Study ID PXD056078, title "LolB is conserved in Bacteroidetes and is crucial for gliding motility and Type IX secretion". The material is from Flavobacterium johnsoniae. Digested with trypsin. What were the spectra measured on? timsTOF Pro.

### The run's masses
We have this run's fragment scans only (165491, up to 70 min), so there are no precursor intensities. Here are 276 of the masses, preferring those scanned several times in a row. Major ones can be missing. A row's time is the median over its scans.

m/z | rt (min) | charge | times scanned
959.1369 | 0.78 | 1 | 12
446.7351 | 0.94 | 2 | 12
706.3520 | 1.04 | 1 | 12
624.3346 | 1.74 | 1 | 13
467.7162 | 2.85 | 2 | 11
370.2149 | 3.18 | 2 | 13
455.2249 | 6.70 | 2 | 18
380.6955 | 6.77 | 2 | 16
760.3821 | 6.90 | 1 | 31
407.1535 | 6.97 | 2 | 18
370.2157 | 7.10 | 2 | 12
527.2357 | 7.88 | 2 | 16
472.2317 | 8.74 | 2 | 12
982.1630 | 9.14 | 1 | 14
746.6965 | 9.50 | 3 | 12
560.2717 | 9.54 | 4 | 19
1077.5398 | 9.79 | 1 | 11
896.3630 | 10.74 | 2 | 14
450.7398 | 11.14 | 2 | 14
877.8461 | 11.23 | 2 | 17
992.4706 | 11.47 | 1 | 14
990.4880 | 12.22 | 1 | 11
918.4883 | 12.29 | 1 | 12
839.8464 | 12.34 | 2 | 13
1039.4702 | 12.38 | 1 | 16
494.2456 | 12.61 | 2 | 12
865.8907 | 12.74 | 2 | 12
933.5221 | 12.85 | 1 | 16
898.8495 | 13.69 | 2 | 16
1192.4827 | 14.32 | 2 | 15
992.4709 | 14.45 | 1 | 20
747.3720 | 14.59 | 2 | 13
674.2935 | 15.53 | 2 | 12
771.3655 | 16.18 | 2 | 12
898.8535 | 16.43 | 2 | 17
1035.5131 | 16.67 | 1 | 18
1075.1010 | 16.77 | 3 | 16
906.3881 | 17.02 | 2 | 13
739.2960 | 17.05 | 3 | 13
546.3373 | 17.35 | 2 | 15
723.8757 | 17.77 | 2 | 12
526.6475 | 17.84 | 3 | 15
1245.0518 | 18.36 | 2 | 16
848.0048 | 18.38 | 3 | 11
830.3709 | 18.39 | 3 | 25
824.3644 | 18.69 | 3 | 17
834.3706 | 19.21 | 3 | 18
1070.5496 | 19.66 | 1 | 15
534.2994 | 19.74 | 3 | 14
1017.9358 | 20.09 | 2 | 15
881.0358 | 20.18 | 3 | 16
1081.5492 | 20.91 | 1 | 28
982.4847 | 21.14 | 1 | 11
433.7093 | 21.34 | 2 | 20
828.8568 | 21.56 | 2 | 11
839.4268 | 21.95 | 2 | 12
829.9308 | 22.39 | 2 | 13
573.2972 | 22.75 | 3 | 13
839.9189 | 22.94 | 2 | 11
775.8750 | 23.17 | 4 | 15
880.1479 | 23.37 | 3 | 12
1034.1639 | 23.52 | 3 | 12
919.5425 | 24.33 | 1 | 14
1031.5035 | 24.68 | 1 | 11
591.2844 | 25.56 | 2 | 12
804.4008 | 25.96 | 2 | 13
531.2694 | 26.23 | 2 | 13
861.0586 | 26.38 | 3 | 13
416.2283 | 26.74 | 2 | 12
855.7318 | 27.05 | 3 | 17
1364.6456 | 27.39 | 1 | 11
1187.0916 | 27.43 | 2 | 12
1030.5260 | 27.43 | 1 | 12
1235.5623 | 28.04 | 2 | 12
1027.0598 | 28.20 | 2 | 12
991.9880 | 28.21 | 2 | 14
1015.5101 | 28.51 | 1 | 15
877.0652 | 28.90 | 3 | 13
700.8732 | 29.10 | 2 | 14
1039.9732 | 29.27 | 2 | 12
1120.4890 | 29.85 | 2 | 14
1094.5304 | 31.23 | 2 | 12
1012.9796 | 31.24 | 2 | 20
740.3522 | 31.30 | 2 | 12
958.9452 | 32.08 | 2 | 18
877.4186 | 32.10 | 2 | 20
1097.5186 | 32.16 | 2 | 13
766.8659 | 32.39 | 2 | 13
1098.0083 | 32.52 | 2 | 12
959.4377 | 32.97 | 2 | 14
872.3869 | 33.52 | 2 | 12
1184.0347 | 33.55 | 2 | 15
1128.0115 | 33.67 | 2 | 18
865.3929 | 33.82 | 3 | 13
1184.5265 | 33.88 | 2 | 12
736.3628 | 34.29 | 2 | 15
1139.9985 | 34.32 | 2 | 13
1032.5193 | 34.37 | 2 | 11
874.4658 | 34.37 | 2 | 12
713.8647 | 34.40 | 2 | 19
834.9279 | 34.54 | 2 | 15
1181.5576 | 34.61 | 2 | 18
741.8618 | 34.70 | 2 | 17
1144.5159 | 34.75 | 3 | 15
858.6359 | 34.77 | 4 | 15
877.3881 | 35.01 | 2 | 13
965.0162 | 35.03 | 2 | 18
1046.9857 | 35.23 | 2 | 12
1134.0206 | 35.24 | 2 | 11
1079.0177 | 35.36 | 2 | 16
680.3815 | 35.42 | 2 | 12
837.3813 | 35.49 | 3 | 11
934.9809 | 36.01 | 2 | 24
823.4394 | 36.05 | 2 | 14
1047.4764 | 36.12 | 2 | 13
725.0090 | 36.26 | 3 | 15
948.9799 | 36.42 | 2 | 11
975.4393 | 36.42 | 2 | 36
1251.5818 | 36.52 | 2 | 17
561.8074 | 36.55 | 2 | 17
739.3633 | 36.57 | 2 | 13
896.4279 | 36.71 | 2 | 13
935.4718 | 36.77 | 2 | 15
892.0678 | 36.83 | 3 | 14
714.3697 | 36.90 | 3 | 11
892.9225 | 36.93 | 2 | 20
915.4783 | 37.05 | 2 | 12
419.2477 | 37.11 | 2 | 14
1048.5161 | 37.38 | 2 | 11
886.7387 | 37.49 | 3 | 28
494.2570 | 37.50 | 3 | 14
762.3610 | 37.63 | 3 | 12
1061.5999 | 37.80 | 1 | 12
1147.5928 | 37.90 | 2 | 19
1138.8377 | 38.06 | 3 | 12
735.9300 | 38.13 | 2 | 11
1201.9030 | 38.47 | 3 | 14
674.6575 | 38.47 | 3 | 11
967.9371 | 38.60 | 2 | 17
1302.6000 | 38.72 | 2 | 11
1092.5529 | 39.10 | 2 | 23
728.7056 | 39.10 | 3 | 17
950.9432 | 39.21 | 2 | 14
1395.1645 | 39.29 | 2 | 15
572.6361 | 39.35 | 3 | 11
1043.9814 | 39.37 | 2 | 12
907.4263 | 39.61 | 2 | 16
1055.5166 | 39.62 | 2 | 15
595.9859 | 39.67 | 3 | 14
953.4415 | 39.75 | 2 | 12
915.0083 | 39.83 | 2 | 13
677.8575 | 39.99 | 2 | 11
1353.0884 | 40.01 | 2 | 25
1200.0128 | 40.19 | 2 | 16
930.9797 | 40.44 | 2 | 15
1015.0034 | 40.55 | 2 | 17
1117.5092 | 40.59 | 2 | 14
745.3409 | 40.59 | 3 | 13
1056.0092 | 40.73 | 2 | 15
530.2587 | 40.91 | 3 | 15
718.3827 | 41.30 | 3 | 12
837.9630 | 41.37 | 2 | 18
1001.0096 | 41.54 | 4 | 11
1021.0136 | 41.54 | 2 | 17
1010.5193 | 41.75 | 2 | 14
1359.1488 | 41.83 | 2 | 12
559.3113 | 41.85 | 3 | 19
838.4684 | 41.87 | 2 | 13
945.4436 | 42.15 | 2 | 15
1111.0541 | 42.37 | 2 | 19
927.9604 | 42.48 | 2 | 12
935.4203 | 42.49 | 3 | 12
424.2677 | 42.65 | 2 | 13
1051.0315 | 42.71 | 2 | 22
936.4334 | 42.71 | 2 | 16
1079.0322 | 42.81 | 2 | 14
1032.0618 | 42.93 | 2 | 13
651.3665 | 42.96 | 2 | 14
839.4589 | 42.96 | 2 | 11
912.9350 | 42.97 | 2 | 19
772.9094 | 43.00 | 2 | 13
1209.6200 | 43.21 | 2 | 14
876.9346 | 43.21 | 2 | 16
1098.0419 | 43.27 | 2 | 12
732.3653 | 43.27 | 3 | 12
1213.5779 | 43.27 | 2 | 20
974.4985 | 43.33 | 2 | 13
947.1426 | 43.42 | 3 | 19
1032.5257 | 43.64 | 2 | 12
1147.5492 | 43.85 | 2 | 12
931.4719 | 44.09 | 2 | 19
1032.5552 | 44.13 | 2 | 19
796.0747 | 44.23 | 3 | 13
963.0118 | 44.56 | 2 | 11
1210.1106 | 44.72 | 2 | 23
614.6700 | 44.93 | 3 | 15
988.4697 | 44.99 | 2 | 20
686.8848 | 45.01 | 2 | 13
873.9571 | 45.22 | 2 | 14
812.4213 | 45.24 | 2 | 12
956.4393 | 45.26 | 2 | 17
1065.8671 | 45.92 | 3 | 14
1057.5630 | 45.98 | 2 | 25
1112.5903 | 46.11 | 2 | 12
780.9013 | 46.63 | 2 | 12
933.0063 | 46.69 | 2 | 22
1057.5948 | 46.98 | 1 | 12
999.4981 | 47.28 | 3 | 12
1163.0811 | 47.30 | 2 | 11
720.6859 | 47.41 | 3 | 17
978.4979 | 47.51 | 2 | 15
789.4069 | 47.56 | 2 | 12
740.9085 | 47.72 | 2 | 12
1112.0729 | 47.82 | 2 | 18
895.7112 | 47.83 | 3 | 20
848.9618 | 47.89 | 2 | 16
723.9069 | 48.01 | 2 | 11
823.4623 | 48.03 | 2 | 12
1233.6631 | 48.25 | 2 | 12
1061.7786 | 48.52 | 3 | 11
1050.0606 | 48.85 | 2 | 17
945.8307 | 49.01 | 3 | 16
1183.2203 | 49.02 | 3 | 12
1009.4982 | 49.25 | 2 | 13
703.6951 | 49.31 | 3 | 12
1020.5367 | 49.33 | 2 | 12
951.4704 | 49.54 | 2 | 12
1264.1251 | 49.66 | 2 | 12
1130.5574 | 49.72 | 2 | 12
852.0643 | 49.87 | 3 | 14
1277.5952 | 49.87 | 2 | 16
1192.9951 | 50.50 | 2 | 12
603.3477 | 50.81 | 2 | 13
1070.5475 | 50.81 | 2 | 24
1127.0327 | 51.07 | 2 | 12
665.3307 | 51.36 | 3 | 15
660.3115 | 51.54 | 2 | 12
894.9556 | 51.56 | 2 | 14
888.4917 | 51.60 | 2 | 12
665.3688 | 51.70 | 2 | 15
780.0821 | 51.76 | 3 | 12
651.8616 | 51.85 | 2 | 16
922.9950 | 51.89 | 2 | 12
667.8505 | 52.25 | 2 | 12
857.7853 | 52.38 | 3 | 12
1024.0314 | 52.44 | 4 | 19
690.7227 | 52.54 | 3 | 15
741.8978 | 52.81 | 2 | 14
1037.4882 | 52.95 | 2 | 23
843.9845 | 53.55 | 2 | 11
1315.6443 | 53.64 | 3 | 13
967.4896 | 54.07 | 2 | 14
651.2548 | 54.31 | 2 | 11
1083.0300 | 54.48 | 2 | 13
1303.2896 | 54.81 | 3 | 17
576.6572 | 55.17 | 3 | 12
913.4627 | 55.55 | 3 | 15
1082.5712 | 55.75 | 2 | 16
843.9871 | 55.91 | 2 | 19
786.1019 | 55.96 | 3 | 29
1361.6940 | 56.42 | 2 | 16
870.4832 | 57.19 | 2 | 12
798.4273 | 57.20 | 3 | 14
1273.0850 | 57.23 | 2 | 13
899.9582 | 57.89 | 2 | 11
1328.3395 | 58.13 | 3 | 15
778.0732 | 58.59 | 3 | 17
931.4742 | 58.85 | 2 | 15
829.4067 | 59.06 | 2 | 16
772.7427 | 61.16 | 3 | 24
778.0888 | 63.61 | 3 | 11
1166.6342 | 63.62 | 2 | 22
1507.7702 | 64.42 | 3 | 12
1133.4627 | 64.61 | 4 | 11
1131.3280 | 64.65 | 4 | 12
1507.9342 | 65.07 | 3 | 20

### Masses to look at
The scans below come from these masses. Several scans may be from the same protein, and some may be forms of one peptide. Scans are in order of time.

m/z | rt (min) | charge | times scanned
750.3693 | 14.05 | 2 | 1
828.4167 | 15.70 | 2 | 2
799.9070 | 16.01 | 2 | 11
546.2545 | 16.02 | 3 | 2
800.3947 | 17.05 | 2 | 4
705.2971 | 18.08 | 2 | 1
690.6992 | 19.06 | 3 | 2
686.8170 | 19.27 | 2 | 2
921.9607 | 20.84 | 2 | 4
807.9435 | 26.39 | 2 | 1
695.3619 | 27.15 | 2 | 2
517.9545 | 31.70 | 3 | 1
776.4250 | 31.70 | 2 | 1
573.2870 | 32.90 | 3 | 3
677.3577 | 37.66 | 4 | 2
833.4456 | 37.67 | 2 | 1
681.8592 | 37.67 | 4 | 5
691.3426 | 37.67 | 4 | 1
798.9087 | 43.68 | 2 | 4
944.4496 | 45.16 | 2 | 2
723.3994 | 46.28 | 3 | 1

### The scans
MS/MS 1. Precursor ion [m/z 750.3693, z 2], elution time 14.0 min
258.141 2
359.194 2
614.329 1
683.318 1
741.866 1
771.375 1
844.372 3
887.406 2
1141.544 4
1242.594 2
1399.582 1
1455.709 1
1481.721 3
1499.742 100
Peak annotations:
  614.329 y6
  844.372 y8
  1141.544 y11
  1242.594 y12
  258.141 b2
  359.194 b3
  771.375 b7
  741.866 precursor-NH3++
Shortlist:
- KETPSLDDAGNQPK - 0.90
Source protein: TonB-dependent receptor (Fjoh_2248, A5FHN6)

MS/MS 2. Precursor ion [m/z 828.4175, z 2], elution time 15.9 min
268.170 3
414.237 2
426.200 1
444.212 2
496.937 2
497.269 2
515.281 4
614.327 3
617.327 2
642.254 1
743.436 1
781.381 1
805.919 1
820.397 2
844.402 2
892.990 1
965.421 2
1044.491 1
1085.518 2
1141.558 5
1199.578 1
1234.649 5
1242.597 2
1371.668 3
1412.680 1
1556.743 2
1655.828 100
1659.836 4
Peak annotations:
  614.327 y6
  1044.491 y10
  1141.558 y11
  1242.597 y12
  1556.743 y14
  414.237 b3
  515.281 b4
  1412.680 b13
  268.170 b2-NH3
  497.269 b4-H2O
  1655.828 precursor
Shortlist:
- VK(cam)ETPSLDDAGNQPK - 0.35
Source protein: TonB-dependent receptor (Fjoh_2248, A5FHN6), if the peptide is right

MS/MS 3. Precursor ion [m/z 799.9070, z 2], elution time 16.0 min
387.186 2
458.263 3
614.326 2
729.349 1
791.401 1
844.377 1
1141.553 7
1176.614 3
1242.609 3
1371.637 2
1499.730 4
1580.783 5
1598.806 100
Relative to scan 1, the neutral mass is about 99.08 Da heavier. The peaks in common include that scan's y6, y8, y11 and y12. Moved by the same mass: scan 1's b3 to 458.263 (b4 here).
Peak annotations:
  614.326 y6
  729.349 y7
  844.377 y8
  1141.553 y11
  1242.609 y12
  1371.637 y13
  1499.730 y14
  458.263 b4
  791.401 precursor-NH3++
  1598.806 precursor
Shortlist:
- VKETPSLDDAGNQPK - 0.99
Source protein: TonB-dependent receptor (Fjoh_2248, A5FHN6)

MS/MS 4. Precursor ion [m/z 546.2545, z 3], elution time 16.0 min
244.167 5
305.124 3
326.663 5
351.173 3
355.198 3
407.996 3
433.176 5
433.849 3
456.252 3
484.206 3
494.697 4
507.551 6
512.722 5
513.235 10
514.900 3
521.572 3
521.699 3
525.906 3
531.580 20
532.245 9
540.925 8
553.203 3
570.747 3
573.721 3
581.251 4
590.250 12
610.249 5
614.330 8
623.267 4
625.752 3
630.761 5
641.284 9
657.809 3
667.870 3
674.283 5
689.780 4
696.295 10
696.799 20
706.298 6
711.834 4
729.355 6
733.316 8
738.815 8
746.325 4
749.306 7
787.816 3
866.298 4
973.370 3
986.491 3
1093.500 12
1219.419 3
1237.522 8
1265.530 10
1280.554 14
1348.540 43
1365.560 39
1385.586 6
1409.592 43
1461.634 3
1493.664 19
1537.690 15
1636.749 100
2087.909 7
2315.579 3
Relative to scan 3, the neutral mass is about 37.94 Da heavier. Recurring here: scan 3's y6 and y7. Moved by the same mass: that scan's y12 to 1280.554, y13 to 1409.592, y14 to 1537.690.
Peak annotations:
  244.167 y2
  614.330 y6
  729.355 y7
  590.250 y11++
  1280.554 y12
  1409.592 y13
  1537.690 y14
  513.235 y14+++
  1265.530 b12
  355.198 y3-NH3
  581.251 y11-H2O++
  696.295 y13-H2O++
  1636.749 precursor
Shortlist:
- VKETPSLDDAGNQPK plus a calcium ion in place of two protons (+37.947 Da), site not determined - 0.90
Source protein: TonB-dependent receptor (Fjoh_2248, A5FHN6)

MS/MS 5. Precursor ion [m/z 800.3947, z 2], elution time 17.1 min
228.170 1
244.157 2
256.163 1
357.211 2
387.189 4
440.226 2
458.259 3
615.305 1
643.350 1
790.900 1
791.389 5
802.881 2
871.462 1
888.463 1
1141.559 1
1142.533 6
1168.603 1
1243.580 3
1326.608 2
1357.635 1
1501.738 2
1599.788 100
Peak annotations:
  615.305 y6
  1142.533 y11
  1243.580 y12
  228.170 b2
  357.211 b3
  458.259 b4
  791.389 precursor-H2O++
  1599.788 precursor
Shortlist:
- VKETPSLDDAGN(deam)QPK - 0.45
- VKETPSLDDAGNQ(deam)PK - 0.30
Source protein: TonB-dependent receptor (Fjoh_2248, A5FHN6), if the peptide is right

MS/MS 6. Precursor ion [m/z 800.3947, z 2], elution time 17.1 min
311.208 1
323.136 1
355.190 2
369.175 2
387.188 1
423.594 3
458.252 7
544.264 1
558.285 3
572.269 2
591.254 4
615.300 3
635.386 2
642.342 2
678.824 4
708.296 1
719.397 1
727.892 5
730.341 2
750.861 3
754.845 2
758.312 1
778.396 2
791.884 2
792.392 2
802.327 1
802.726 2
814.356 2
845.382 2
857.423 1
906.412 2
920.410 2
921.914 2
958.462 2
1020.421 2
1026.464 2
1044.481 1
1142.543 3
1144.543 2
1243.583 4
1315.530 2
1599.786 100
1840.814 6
Against scan 3, the neutral mass is about 0.98 Da heavier. Recurring here: that scan's b4. Shifted by that mass: scan 3's y6 to 615.300, y7 to 730.341, y11 to 1142.543, y12 to 1243.583.
Peak annotations:
  544.264 y5
  615.300 y6
  730.341 y7
  958.462 y9
  1142.543 y11
  1243.583 y12
  750.861 y14++
  458.252 b4
  642.342 b6
  678.824 b13++
  791.884 precursor-NH3++
  1599.786 precursor
  792.392 precursor-NH3++ isotope
Shortlist:
- VKETPSLDDAGN(deam)QPK - 0.50
- VKETPSLDDAGNQ(deam)PK - 0.35
Source protein: TonB-dependent receptor (Fjoh_2248, A5FHN6)

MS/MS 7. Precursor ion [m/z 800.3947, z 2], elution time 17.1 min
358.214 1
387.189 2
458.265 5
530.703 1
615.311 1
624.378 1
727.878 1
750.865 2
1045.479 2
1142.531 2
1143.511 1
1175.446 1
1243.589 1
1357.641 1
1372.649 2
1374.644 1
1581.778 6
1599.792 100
Against scan 3, this peptide measures about 0.98 Da heavier. Recurring here: scan 3's b4. Shifted by that mass: that scan's y6 to 615.311, y11 to 1142.531, y12 to 1243.589.
Peak annotations:
  615.311 y6
  1045.479 y10
  1142.531 y11
  1243.589 y12
  1372.649 y13
  750.865 y14++
  458.265 b4
  1599.792 precursor
Shortlist:
- VKETPSLDDAGN(deam)QPK - 0.55
- VKETPSLDDAGNQ(deam)PK - 0.30
Source protein: TonB-dependent receptor (Fjoh_2248, A5FHN6)

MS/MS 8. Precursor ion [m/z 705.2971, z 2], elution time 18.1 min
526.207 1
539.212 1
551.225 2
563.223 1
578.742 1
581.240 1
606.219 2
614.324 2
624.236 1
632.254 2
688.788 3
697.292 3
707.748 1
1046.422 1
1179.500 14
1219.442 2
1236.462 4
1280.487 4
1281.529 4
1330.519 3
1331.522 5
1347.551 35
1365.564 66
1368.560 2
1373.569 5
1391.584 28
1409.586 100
Peak annotations:
  614.324 y6
  1179.500 y11
  581.240 y11-H2O++
  632.254 y12-NH3++
  1409.586 precursor
Shortlist:
- ETPSLDDAGNQPK + a calcium ion in place of two protons (+37.947 Da) (site open) - 0.40
Source protein: TonB-dependent receptor (Fjoh_2248, A5FHN6), if the peptide is right

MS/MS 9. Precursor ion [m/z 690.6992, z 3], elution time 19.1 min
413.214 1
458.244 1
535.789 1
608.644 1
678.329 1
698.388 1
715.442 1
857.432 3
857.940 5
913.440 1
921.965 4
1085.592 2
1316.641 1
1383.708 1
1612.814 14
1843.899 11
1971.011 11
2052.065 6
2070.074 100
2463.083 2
Relative to scan 3, this peptide measures about 471.28 Da heavier. Moved by the same mass: scan 3's y6 to 1085.592 (y10 here), y11 to 1612.814 (y15 here), y14 to 1971.011 (y18 here).
Peak annotations:
  715.442 y6
  1085.592 y10
  1612.814 y15
  857.432 y16++
  921.965 y17++
  1971.011 y18
  678.329 b13++
  913.440 y17-NH3++
  2070.074 precursor
  857.940 y16++ isotope
Shortlist:
- VKETPSLDDAGNQPKETIK - 0.90
Source protein: TonB-dependent receptor (Fjoh_2248, A5FHN6)

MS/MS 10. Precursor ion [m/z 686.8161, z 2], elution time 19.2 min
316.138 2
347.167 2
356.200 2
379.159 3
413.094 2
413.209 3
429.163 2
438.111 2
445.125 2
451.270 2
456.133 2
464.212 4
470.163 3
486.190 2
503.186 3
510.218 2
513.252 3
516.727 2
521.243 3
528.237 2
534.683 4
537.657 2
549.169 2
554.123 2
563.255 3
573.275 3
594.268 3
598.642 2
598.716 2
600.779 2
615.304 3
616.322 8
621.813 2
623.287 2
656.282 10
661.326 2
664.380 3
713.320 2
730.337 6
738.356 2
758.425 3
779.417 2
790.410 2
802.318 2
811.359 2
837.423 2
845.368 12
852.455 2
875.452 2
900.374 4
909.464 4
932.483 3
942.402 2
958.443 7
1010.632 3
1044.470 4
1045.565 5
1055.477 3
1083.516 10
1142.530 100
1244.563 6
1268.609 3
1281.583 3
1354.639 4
Peak annotations:
  615.304 y6
  730.337 y7
  845.368 y8
  958.443 y9
  1142.530 y11
  713.320 y7-NH3
  563.255 y11-NH3++
  811.359 b8-H2O
Shortlist:
- ETPSLDDAGN(deam)QPK - 0.35
- ETPSLDDAGNQ(deam)PK - 0.25
Source protein: TonB-dependent receptor (Fjoh_2248, A5FHN6), if the peptide is right

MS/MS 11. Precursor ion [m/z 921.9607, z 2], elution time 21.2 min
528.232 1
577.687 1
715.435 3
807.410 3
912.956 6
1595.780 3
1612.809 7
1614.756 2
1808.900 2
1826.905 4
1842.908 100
Peak annotations:
  715.435 y6
  1612.809 y15
  1595.780 y15-NH3
  912.956 precursor-H2O++
  1842.908 precursor
Shortlist:
- ETPSLDDAGNQPKETIK - 0.60
Source protein: TonB-dependent receptor (Fjoh_2248, A5FHN6), if the peptide is right

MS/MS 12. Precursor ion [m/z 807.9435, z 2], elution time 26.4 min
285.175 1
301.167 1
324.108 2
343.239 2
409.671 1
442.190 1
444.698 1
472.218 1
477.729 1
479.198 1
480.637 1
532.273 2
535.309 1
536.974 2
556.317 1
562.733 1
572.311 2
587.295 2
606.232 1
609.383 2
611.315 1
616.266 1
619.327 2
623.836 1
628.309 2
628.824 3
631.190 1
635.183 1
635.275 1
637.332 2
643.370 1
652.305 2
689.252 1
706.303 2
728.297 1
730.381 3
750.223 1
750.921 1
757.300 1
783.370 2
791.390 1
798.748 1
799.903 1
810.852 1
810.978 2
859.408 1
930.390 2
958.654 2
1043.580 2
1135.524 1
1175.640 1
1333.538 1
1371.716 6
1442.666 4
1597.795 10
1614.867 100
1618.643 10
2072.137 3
Peak annotations:
  343.239 y3
  1043.580 y10
  572.311 b5
  730.381 b7
  859.408 b8
  587.295 b11++
  1371.716 b13
  442.190 b4-NH3
  611.315 b6-H2O
  472.218 b9-NH3++
  628.309 b12-NH3++
Shortlist:
- KNESIGTETVNVVKP - 0.80
Source protein: TonB-dependent receptor (Fjoh_2248, A5FHN6), if the peptide is right

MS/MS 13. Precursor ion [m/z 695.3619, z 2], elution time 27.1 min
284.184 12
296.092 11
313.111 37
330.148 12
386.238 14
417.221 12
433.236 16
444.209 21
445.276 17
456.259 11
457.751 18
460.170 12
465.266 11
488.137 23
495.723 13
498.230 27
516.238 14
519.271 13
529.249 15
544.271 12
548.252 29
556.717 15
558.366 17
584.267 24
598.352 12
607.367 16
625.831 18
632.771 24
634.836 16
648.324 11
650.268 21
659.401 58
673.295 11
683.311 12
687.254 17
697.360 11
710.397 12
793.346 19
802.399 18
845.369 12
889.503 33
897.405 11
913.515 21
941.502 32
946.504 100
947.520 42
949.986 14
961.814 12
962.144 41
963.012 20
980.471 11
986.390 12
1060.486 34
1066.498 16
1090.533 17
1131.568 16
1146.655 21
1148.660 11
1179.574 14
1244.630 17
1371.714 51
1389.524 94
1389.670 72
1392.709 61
Peak annotations:
  558.366 y5
  659.401 y6
  889.503 y8
  946.504 y9
  1146.655 y11
  444.209 b4
  313.111 b3-H2O
  584.267 b6-H2O
Shortlist:
- NESIGTETVNVVK - 0.50
Source protein: TonB-dependent receptor (Fjoh_2248, A5FHN6), if the peptide is right

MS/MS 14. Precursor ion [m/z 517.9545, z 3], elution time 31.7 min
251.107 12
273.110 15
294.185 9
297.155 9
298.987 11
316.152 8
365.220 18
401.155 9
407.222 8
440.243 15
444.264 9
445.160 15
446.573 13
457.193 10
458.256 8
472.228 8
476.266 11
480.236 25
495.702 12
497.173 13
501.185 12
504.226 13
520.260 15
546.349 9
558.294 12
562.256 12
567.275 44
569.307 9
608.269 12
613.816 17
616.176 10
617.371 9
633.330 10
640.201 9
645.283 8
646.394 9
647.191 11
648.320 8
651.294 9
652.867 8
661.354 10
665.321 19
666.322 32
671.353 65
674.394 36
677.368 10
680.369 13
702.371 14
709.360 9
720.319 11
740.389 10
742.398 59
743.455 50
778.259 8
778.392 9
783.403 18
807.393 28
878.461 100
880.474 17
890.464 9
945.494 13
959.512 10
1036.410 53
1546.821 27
Peak annotations:
  294.185 y2
  365.220 y3
  480.236 y4
  567.275 y5
  680.369 y6
  878.461 y8
  677.368 y12++
  674.394 b6
  646.394 a6
  316.152 ISD internal
Shortlist:
- VVKPYSPTISDAFK - 0.99
Source protein: TonB-dependent receptor (Fjoh_2248, A5FHN6)

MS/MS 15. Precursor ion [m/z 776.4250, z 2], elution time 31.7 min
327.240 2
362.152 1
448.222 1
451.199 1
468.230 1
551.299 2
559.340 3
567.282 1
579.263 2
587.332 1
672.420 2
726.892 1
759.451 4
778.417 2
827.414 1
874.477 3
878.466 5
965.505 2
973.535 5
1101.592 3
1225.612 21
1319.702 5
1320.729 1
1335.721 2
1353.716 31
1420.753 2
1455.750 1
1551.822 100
Peak annotations:
  567.282 y5
  878.466 y8
  965.505 y9
  1225.612 y11
  1353.716 y12
  726.892 y13++
  327.240 b3
  1335.721 y12-H2O
Shortlist:
- VVKPYSPTISDAFK - 0.90
Source protein: TonB-dependent receptor (Fjoh_2248, A5FHN6)

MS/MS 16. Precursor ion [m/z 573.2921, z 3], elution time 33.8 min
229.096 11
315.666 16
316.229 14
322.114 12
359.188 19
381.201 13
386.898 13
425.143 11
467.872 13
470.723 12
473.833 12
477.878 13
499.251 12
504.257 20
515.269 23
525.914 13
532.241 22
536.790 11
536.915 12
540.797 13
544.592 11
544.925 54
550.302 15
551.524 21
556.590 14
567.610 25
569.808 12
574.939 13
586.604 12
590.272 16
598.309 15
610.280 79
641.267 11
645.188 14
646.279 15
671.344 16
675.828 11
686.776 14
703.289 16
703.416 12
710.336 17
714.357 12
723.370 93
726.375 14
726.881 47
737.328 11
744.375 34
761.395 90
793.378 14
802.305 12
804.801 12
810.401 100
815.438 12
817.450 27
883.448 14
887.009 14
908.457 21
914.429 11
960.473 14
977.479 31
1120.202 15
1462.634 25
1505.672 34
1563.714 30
Peak annotations:
  610.280 y5
  723.370 y6
  810.401 y7
  761.395 b6
  381.201 b6++
  908.457 b7
  598.309 b10++
  793.378 y7-NH3
  470.723 y8-NH3++
  315.666 b5-NH3++
  744.375 b6-NH3
  977.479 b8-H2O
  567.610 precursor-NH3+++
Shortlist:
- KYIQNNFSLSDFNK - 0.45
- KYIQNNFSISDFNK - 0.45
Source protein: Patatin-like phospholipase (SAMN05444388_11056, A0A1M5SML5)

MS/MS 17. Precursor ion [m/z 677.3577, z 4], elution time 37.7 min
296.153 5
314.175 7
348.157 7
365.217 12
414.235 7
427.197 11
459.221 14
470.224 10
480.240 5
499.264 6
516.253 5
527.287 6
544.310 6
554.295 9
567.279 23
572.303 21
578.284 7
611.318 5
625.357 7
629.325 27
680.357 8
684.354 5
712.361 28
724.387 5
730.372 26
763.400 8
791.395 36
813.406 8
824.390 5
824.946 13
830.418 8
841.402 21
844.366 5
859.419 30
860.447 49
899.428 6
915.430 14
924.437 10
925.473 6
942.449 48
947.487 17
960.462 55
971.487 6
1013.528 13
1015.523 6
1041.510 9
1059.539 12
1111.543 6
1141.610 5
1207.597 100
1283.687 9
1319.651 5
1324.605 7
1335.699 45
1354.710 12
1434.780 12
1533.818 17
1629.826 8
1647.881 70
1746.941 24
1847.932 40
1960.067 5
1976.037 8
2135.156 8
Against scan 14, the neutral mass is about 1154.56 Da heavier. The peaks in common include scan 14's y3, y4, y5 and y6.
Peak annotations:
  365.217 y3
  480.240 y4
  567.279 y5
  680.357 y6
  763.400 y7
  860.447 y8
  947.487 y9
  1207.597 y11
  1335.699 y12
  1434.780 y13
  1533.818 y14
  1647.881 y15
  1746.941 y16
  712.361 y20+++
  459.221 b4
  572.303 b5
  629.325 b6
  730.372 b7
  859.419 b8
  960.462 b9
  1059.539 b10
  554.295 b5-H2O
  611.318 b6-H2O
  841.402 b8-H2O
  942.449 b9-H2O
  1041.510 b10-H2O
  578.284 b11-H2O++
  1354.710 b13-NH3
  544.310 a5
  348.157 PYS internal
  414.235 TVNV internal
Shortlist:
- KNESIGTETVNVVKPYSPT(-h2o)ISDAFK - 0.90
Source protein: TonB-dependent receptor (Fjoh_2248, A5FHN6)

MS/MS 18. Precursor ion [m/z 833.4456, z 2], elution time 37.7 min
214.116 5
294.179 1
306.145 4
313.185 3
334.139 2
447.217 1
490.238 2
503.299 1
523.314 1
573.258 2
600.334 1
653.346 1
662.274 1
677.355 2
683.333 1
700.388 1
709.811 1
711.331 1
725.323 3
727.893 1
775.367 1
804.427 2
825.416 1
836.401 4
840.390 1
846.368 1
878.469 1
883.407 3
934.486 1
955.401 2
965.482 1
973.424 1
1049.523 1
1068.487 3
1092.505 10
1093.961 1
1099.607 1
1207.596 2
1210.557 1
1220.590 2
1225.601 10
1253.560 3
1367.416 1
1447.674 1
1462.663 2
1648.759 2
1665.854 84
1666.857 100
Compared with scan 14, this peptide measures about 114.03 Da heavier. Recurring here: that scan's y2, y8 and y12++.
Peak annotations:
  294.179 y2
  878.469 y8
  965.482 y9
  1225.601 y11
  677.355 y12++
  214.116 b2
  313.185 b3
  1099.607 b10
  1207.596 y11-H2O
Shortlist:
- NVVKPYSPTISDAFK - 0.90
Source protein: TonB-dependent receptor (Fjoh_2248, A5FHN6)

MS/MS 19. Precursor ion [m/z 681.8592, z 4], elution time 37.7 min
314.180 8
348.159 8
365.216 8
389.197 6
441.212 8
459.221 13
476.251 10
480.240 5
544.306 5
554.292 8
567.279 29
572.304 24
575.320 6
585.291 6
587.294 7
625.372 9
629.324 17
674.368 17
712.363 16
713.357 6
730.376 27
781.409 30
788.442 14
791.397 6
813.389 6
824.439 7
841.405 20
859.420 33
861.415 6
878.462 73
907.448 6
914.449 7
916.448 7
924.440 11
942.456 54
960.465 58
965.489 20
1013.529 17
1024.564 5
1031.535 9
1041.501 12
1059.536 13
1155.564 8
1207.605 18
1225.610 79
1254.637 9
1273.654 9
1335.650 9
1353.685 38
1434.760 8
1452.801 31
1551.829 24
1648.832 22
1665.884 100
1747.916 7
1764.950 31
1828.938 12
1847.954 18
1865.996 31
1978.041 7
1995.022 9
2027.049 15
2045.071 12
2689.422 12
Relative to scan 17, this peptide measures about 18.01 Da heavier. Shared peaks include scan 17's b6, b7, b8, b9, b10, y3, y4 and y5. Moved by the same mass: scan 17's y7 to 781.409, y8 to 878.462, y9 to 965.489, y11 to 1225.610, y12 to 1353.685.
Peak annotations:
  365.216 y3
  480.240 y4
  567.279 y5
  781.409 y7
  878.462 y8
  965.489 y9
  1225.610 y11
  1353.685 y12
  1452.801 y13
  1551.829 y14
  1665.884 y15
  1764.950 y16
  1865.996 y17
  1995.022 y18
  459.221 b4
  572.304 b5
  629.324 b6
  730.376 b7
  859.420 b8
  960.465 b9
  1059.536 b10
  587.294 b11++
  2045.071 b19
  1207.605 y11-H2O
  1434.760 y13-H2O
  1648.832 y15-NH3
  824.439 y15-H2O++
  1747.916 y16-NH3
  1847.954 y17-H2O
  1978.041 y18-NH3
  441.212 b4-H2O
  554.292 b5-H2O
  712.363 b7-H2O
  713.357 b7-NH3
  841.405 b8-H2O
  942.456 b9-H2O
  1041.501 b10-H2O
  1155.564 b11-H2O
  1254.637 b12-H2O
  1828.938 b17-H2O
  2027.049 b19-H2O
  544.306 a5
  1031.535 a10
  476.251 KPYS internal
  585.291 PTISDA internal
Shortlist:
- KNESIGTETVNVVKPYSPTISDAFK - 0.99
Source protein: TonB-dependent receptor (Fjoh_2248, A5FHN6)

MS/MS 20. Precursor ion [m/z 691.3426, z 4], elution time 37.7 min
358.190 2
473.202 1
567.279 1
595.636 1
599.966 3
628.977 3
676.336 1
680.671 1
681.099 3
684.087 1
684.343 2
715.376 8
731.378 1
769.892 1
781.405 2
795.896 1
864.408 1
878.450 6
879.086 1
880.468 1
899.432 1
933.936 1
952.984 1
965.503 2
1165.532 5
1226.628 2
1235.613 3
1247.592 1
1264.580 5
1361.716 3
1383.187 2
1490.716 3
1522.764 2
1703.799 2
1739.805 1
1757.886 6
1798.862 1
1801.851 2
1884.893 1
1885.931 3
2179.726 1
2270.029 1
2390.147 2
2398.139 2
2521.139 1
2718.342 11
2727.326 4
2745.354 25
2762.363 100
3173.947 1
Peak annotations: -
Shortlist: unknown

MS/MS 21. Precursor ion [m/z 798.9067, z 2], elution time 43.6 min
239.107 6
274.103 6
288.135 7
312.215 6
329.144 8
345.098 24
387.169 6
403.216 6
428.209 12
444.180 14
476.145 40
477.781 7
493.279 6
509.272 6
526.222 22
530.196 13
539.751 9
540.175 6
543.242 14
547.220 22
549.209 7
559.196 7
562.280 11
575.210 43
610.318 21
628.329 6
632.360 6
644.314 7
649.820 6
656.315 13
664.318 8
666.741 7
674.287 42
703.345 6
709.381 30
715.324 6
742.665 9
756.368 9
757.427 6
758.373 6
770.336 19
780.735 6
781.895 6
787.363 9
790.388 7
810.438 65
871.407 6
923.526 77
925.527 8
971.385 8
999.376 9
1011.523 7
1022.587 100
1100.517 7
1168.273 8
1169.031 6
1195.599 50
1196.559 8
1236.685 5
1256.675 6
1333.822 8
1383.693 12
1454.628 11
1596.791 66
Peak annotations:
  509.272 y4
  610.318 y5
  709.381 y6
  810.438 y7
  923.526 y8
  1022.587 y9
  1236.685 y11
  476.145 b4
  575.210 b5
  674.287 b6
  787.363 b7
  770.336 b7-NH3
  547.220 a5
  790.388 precursor-NH3++
  1596.791 precursor
  329.144 NDV internal
Shortlist:
- MDNDVVITVTNFTK - 0.99
Source protein: Patatin-like phospholipase (SAMN05444388_11056, A0A1M5SML5)

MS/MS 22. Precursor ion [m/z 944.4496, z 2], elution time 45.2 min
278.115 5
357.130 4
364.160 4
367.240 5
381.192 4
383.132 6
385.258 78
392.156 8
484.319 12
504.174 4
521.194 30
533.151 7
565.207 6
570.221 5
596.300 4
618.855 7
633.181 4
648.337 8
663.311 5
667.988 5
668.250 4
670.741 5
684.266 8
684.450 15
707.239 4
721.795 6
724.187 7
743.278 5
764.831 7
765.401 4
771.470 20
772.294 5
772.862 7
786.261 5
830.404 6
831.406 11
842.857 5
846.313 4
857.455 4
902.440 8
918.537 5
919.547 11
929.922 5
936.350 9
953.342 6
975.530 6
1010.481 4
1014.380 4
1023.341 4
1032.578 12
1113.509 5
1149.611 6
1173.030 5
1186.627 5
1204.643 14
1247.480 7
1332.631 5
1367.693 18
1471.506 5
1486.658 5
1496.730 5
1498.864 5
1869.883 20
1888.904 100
Peak annotations:
  385.258 y3
  484.319 y4
  684.450 y6
  771.470 y7
  918.537 y8
  1032.578 y10
  1204.643 y12
  1367.693 y13
  1496.730 y14
  830.404 y15++
  392.156 b3
  521.194 b4
  684.266 b5
  1186.627 y12-H2O
  504.174 b4-NH3
  953.342 b9-NH3
  364.160 a3
  278.115 NY internal
  570.221 NYEY internal
Shortlist:
- NNYEYGDGGFSSLVPIR - 0.99
Source protein: Patatin-like phospholipase (SAMN05444388_11056, A0A1M5SML5)

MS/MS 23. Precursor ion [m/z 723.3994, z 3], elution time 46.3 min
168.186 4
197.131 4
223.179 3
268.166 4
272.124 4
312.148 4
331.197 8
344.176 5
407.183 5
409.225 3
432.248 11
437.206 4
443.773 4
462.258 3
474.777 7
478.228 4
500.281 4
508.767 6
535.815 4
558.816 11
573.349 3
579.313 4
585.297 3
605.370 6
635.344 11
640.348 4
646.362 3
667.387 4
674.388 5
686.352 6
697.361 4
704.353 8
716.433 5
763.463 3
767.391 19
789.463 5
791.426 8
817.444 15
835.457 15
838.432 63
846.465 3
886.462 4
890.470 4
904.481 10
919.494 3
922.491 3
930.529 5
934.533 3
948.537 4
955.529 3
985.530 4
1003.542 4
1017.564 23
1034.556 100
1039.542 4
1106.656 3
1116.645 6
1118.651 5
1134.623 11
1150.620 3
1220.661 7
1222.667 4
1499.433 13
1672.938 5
Peak annotations:
  331.197 y3
  432.248 y4
  579.313 y5
  767.391 y7
  838.432 y8
  1034.556 y10
  1220.661 y12
  344.176 b3
  635.344 b5
  835.457 b7
  948.537 b8
  474.777 b8++
  1134.623 b10
  919.494 b17++
  508.767 y10-H2O++
  904.481 y17-NH3++
  704.353 b6-H2O
  817.444 b7-H2O
  409.225 b7-H2O++
  930.529 b8-H2O
  1017.564 b9-H2O
  1116.645 b10-H2O
  558.816 b10-H2O++
  268.166 PVA internal
  437.206 STFT internal
Shortlist:
- ETIKYSILSVPVASTFTPSK - 0.99
Source protein: TonB-dependent receptor (Fjoh_2248, A5FHN6)

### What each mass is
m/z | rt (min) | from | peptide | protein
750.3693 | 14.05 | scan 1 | KETPSLDDAGNQPK | TonB-dependent receptor (A5FHN6)
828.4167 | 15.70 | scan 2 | VK(cam)ETPSLDDAGNQPK (only a guess) | TonB-dependent receptor (A5FHN6), if the peptide is right
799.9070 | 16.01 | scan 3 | VKETPSLDDAGNQPK | TonB-dependent receptor (A5FHN6)
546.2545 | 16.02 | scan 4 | VKETPSLDDAGNQPK plus a calcium ion in place of two protons (+37.947 Da), site not determined | TonB-dependent receptor (A5FHN6)
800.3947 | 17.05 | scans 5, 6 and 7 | VKETPSLDDAGN(deam)QPK (site uncertain) | TonB-dependent receptor (A5FHN6)
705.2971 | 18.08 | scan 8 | ETPSLDDAGNQPK, carrying a calcium ion in place of two protons (+37.947 Da) at an undetermined site (only a guess) | TonB-dependent receptor (A5FHN6), if the peptide is right
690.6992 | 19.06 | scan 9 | VKETPSLDDAGNQPKETIK | TonB-dependent receptor (A5FHN6)
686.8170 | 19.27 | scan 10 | ETPSLDDAGN(deam)QPK (only a guess) | TonB-dependent receptor (A5FHN6), if the peptide is right
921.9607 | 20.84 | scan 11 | ETPSLDDAGNQPKETIK (uncertain) | TonB-dependent receptor (A5FHN6), if the peptide is right
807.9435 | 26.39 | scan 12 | KNESIGTETVNVVKP (uncertain) | TonB-dependent receptor (A5FHN6), if the peptide is right
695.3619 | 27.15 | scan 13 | NESIGTETVNVVK (uncertain) | TonB-dependent receptor (A5FHN6), if the peptide is right
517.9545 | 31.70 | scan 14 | VVKPYSPTISDAFK | TonB-dependent receptor (A5FHN6)
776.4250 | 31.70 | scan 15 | VVKPYSPTISDAFK | TonB-dependent receptor (A5FHN6)
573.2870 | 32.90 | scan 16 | KYIQNNFSLSDFNK (I or L uncertain) | Patatin-like phospholipase (A0A1M5SML5)
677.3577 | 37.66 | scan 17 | KNESIGTETVNVVKPYSPT(-h2o)ISDAFK | TonB-dependent receptor (A5FHN6)
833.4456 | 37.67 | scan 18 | NVVKPYSPTISDAFK | TonB-dependent receptor (A5FHN6)
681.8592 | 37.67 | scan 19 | KNESIGTETVNVVKPYSPTISDAFK | TonB-dependent receptor (A5FHN6)
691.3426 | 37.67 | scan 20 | unlabelled | -
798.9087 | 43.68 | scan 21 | MDNDVVITVTNFTK | Patatin-like phospholipase (A0A1M5SML5)
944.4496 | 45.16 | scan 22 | NNYEYGDGGFSSLVPIR | Patatin-like phospholipase (A0A1M5SML5)
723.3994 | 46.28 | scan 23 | ETIKYSILSVPVASTFTPSK | TonB-dependent receptor (A5FHN6)

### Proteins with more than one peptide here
- Scans 1, 3, 4, 6, 7, 9, 14, 15, 17, 18, 19 and 23: 7 peptides of TonB-dependent receptor (Fjoh_2248, A5FHN6). These scans cover residues 27-86 of its 585 residues. Scans 2, 5, 8, 10, 11, 12 and 13 may belong here too.
- Scans 16, 21 and 22: 3 peptides of Patatin-like phospholipase (SAMN05444388_11056, A0A1M5SML5). These scans cover residues 110-123, 127-140 and 176-192 of its 302 residues.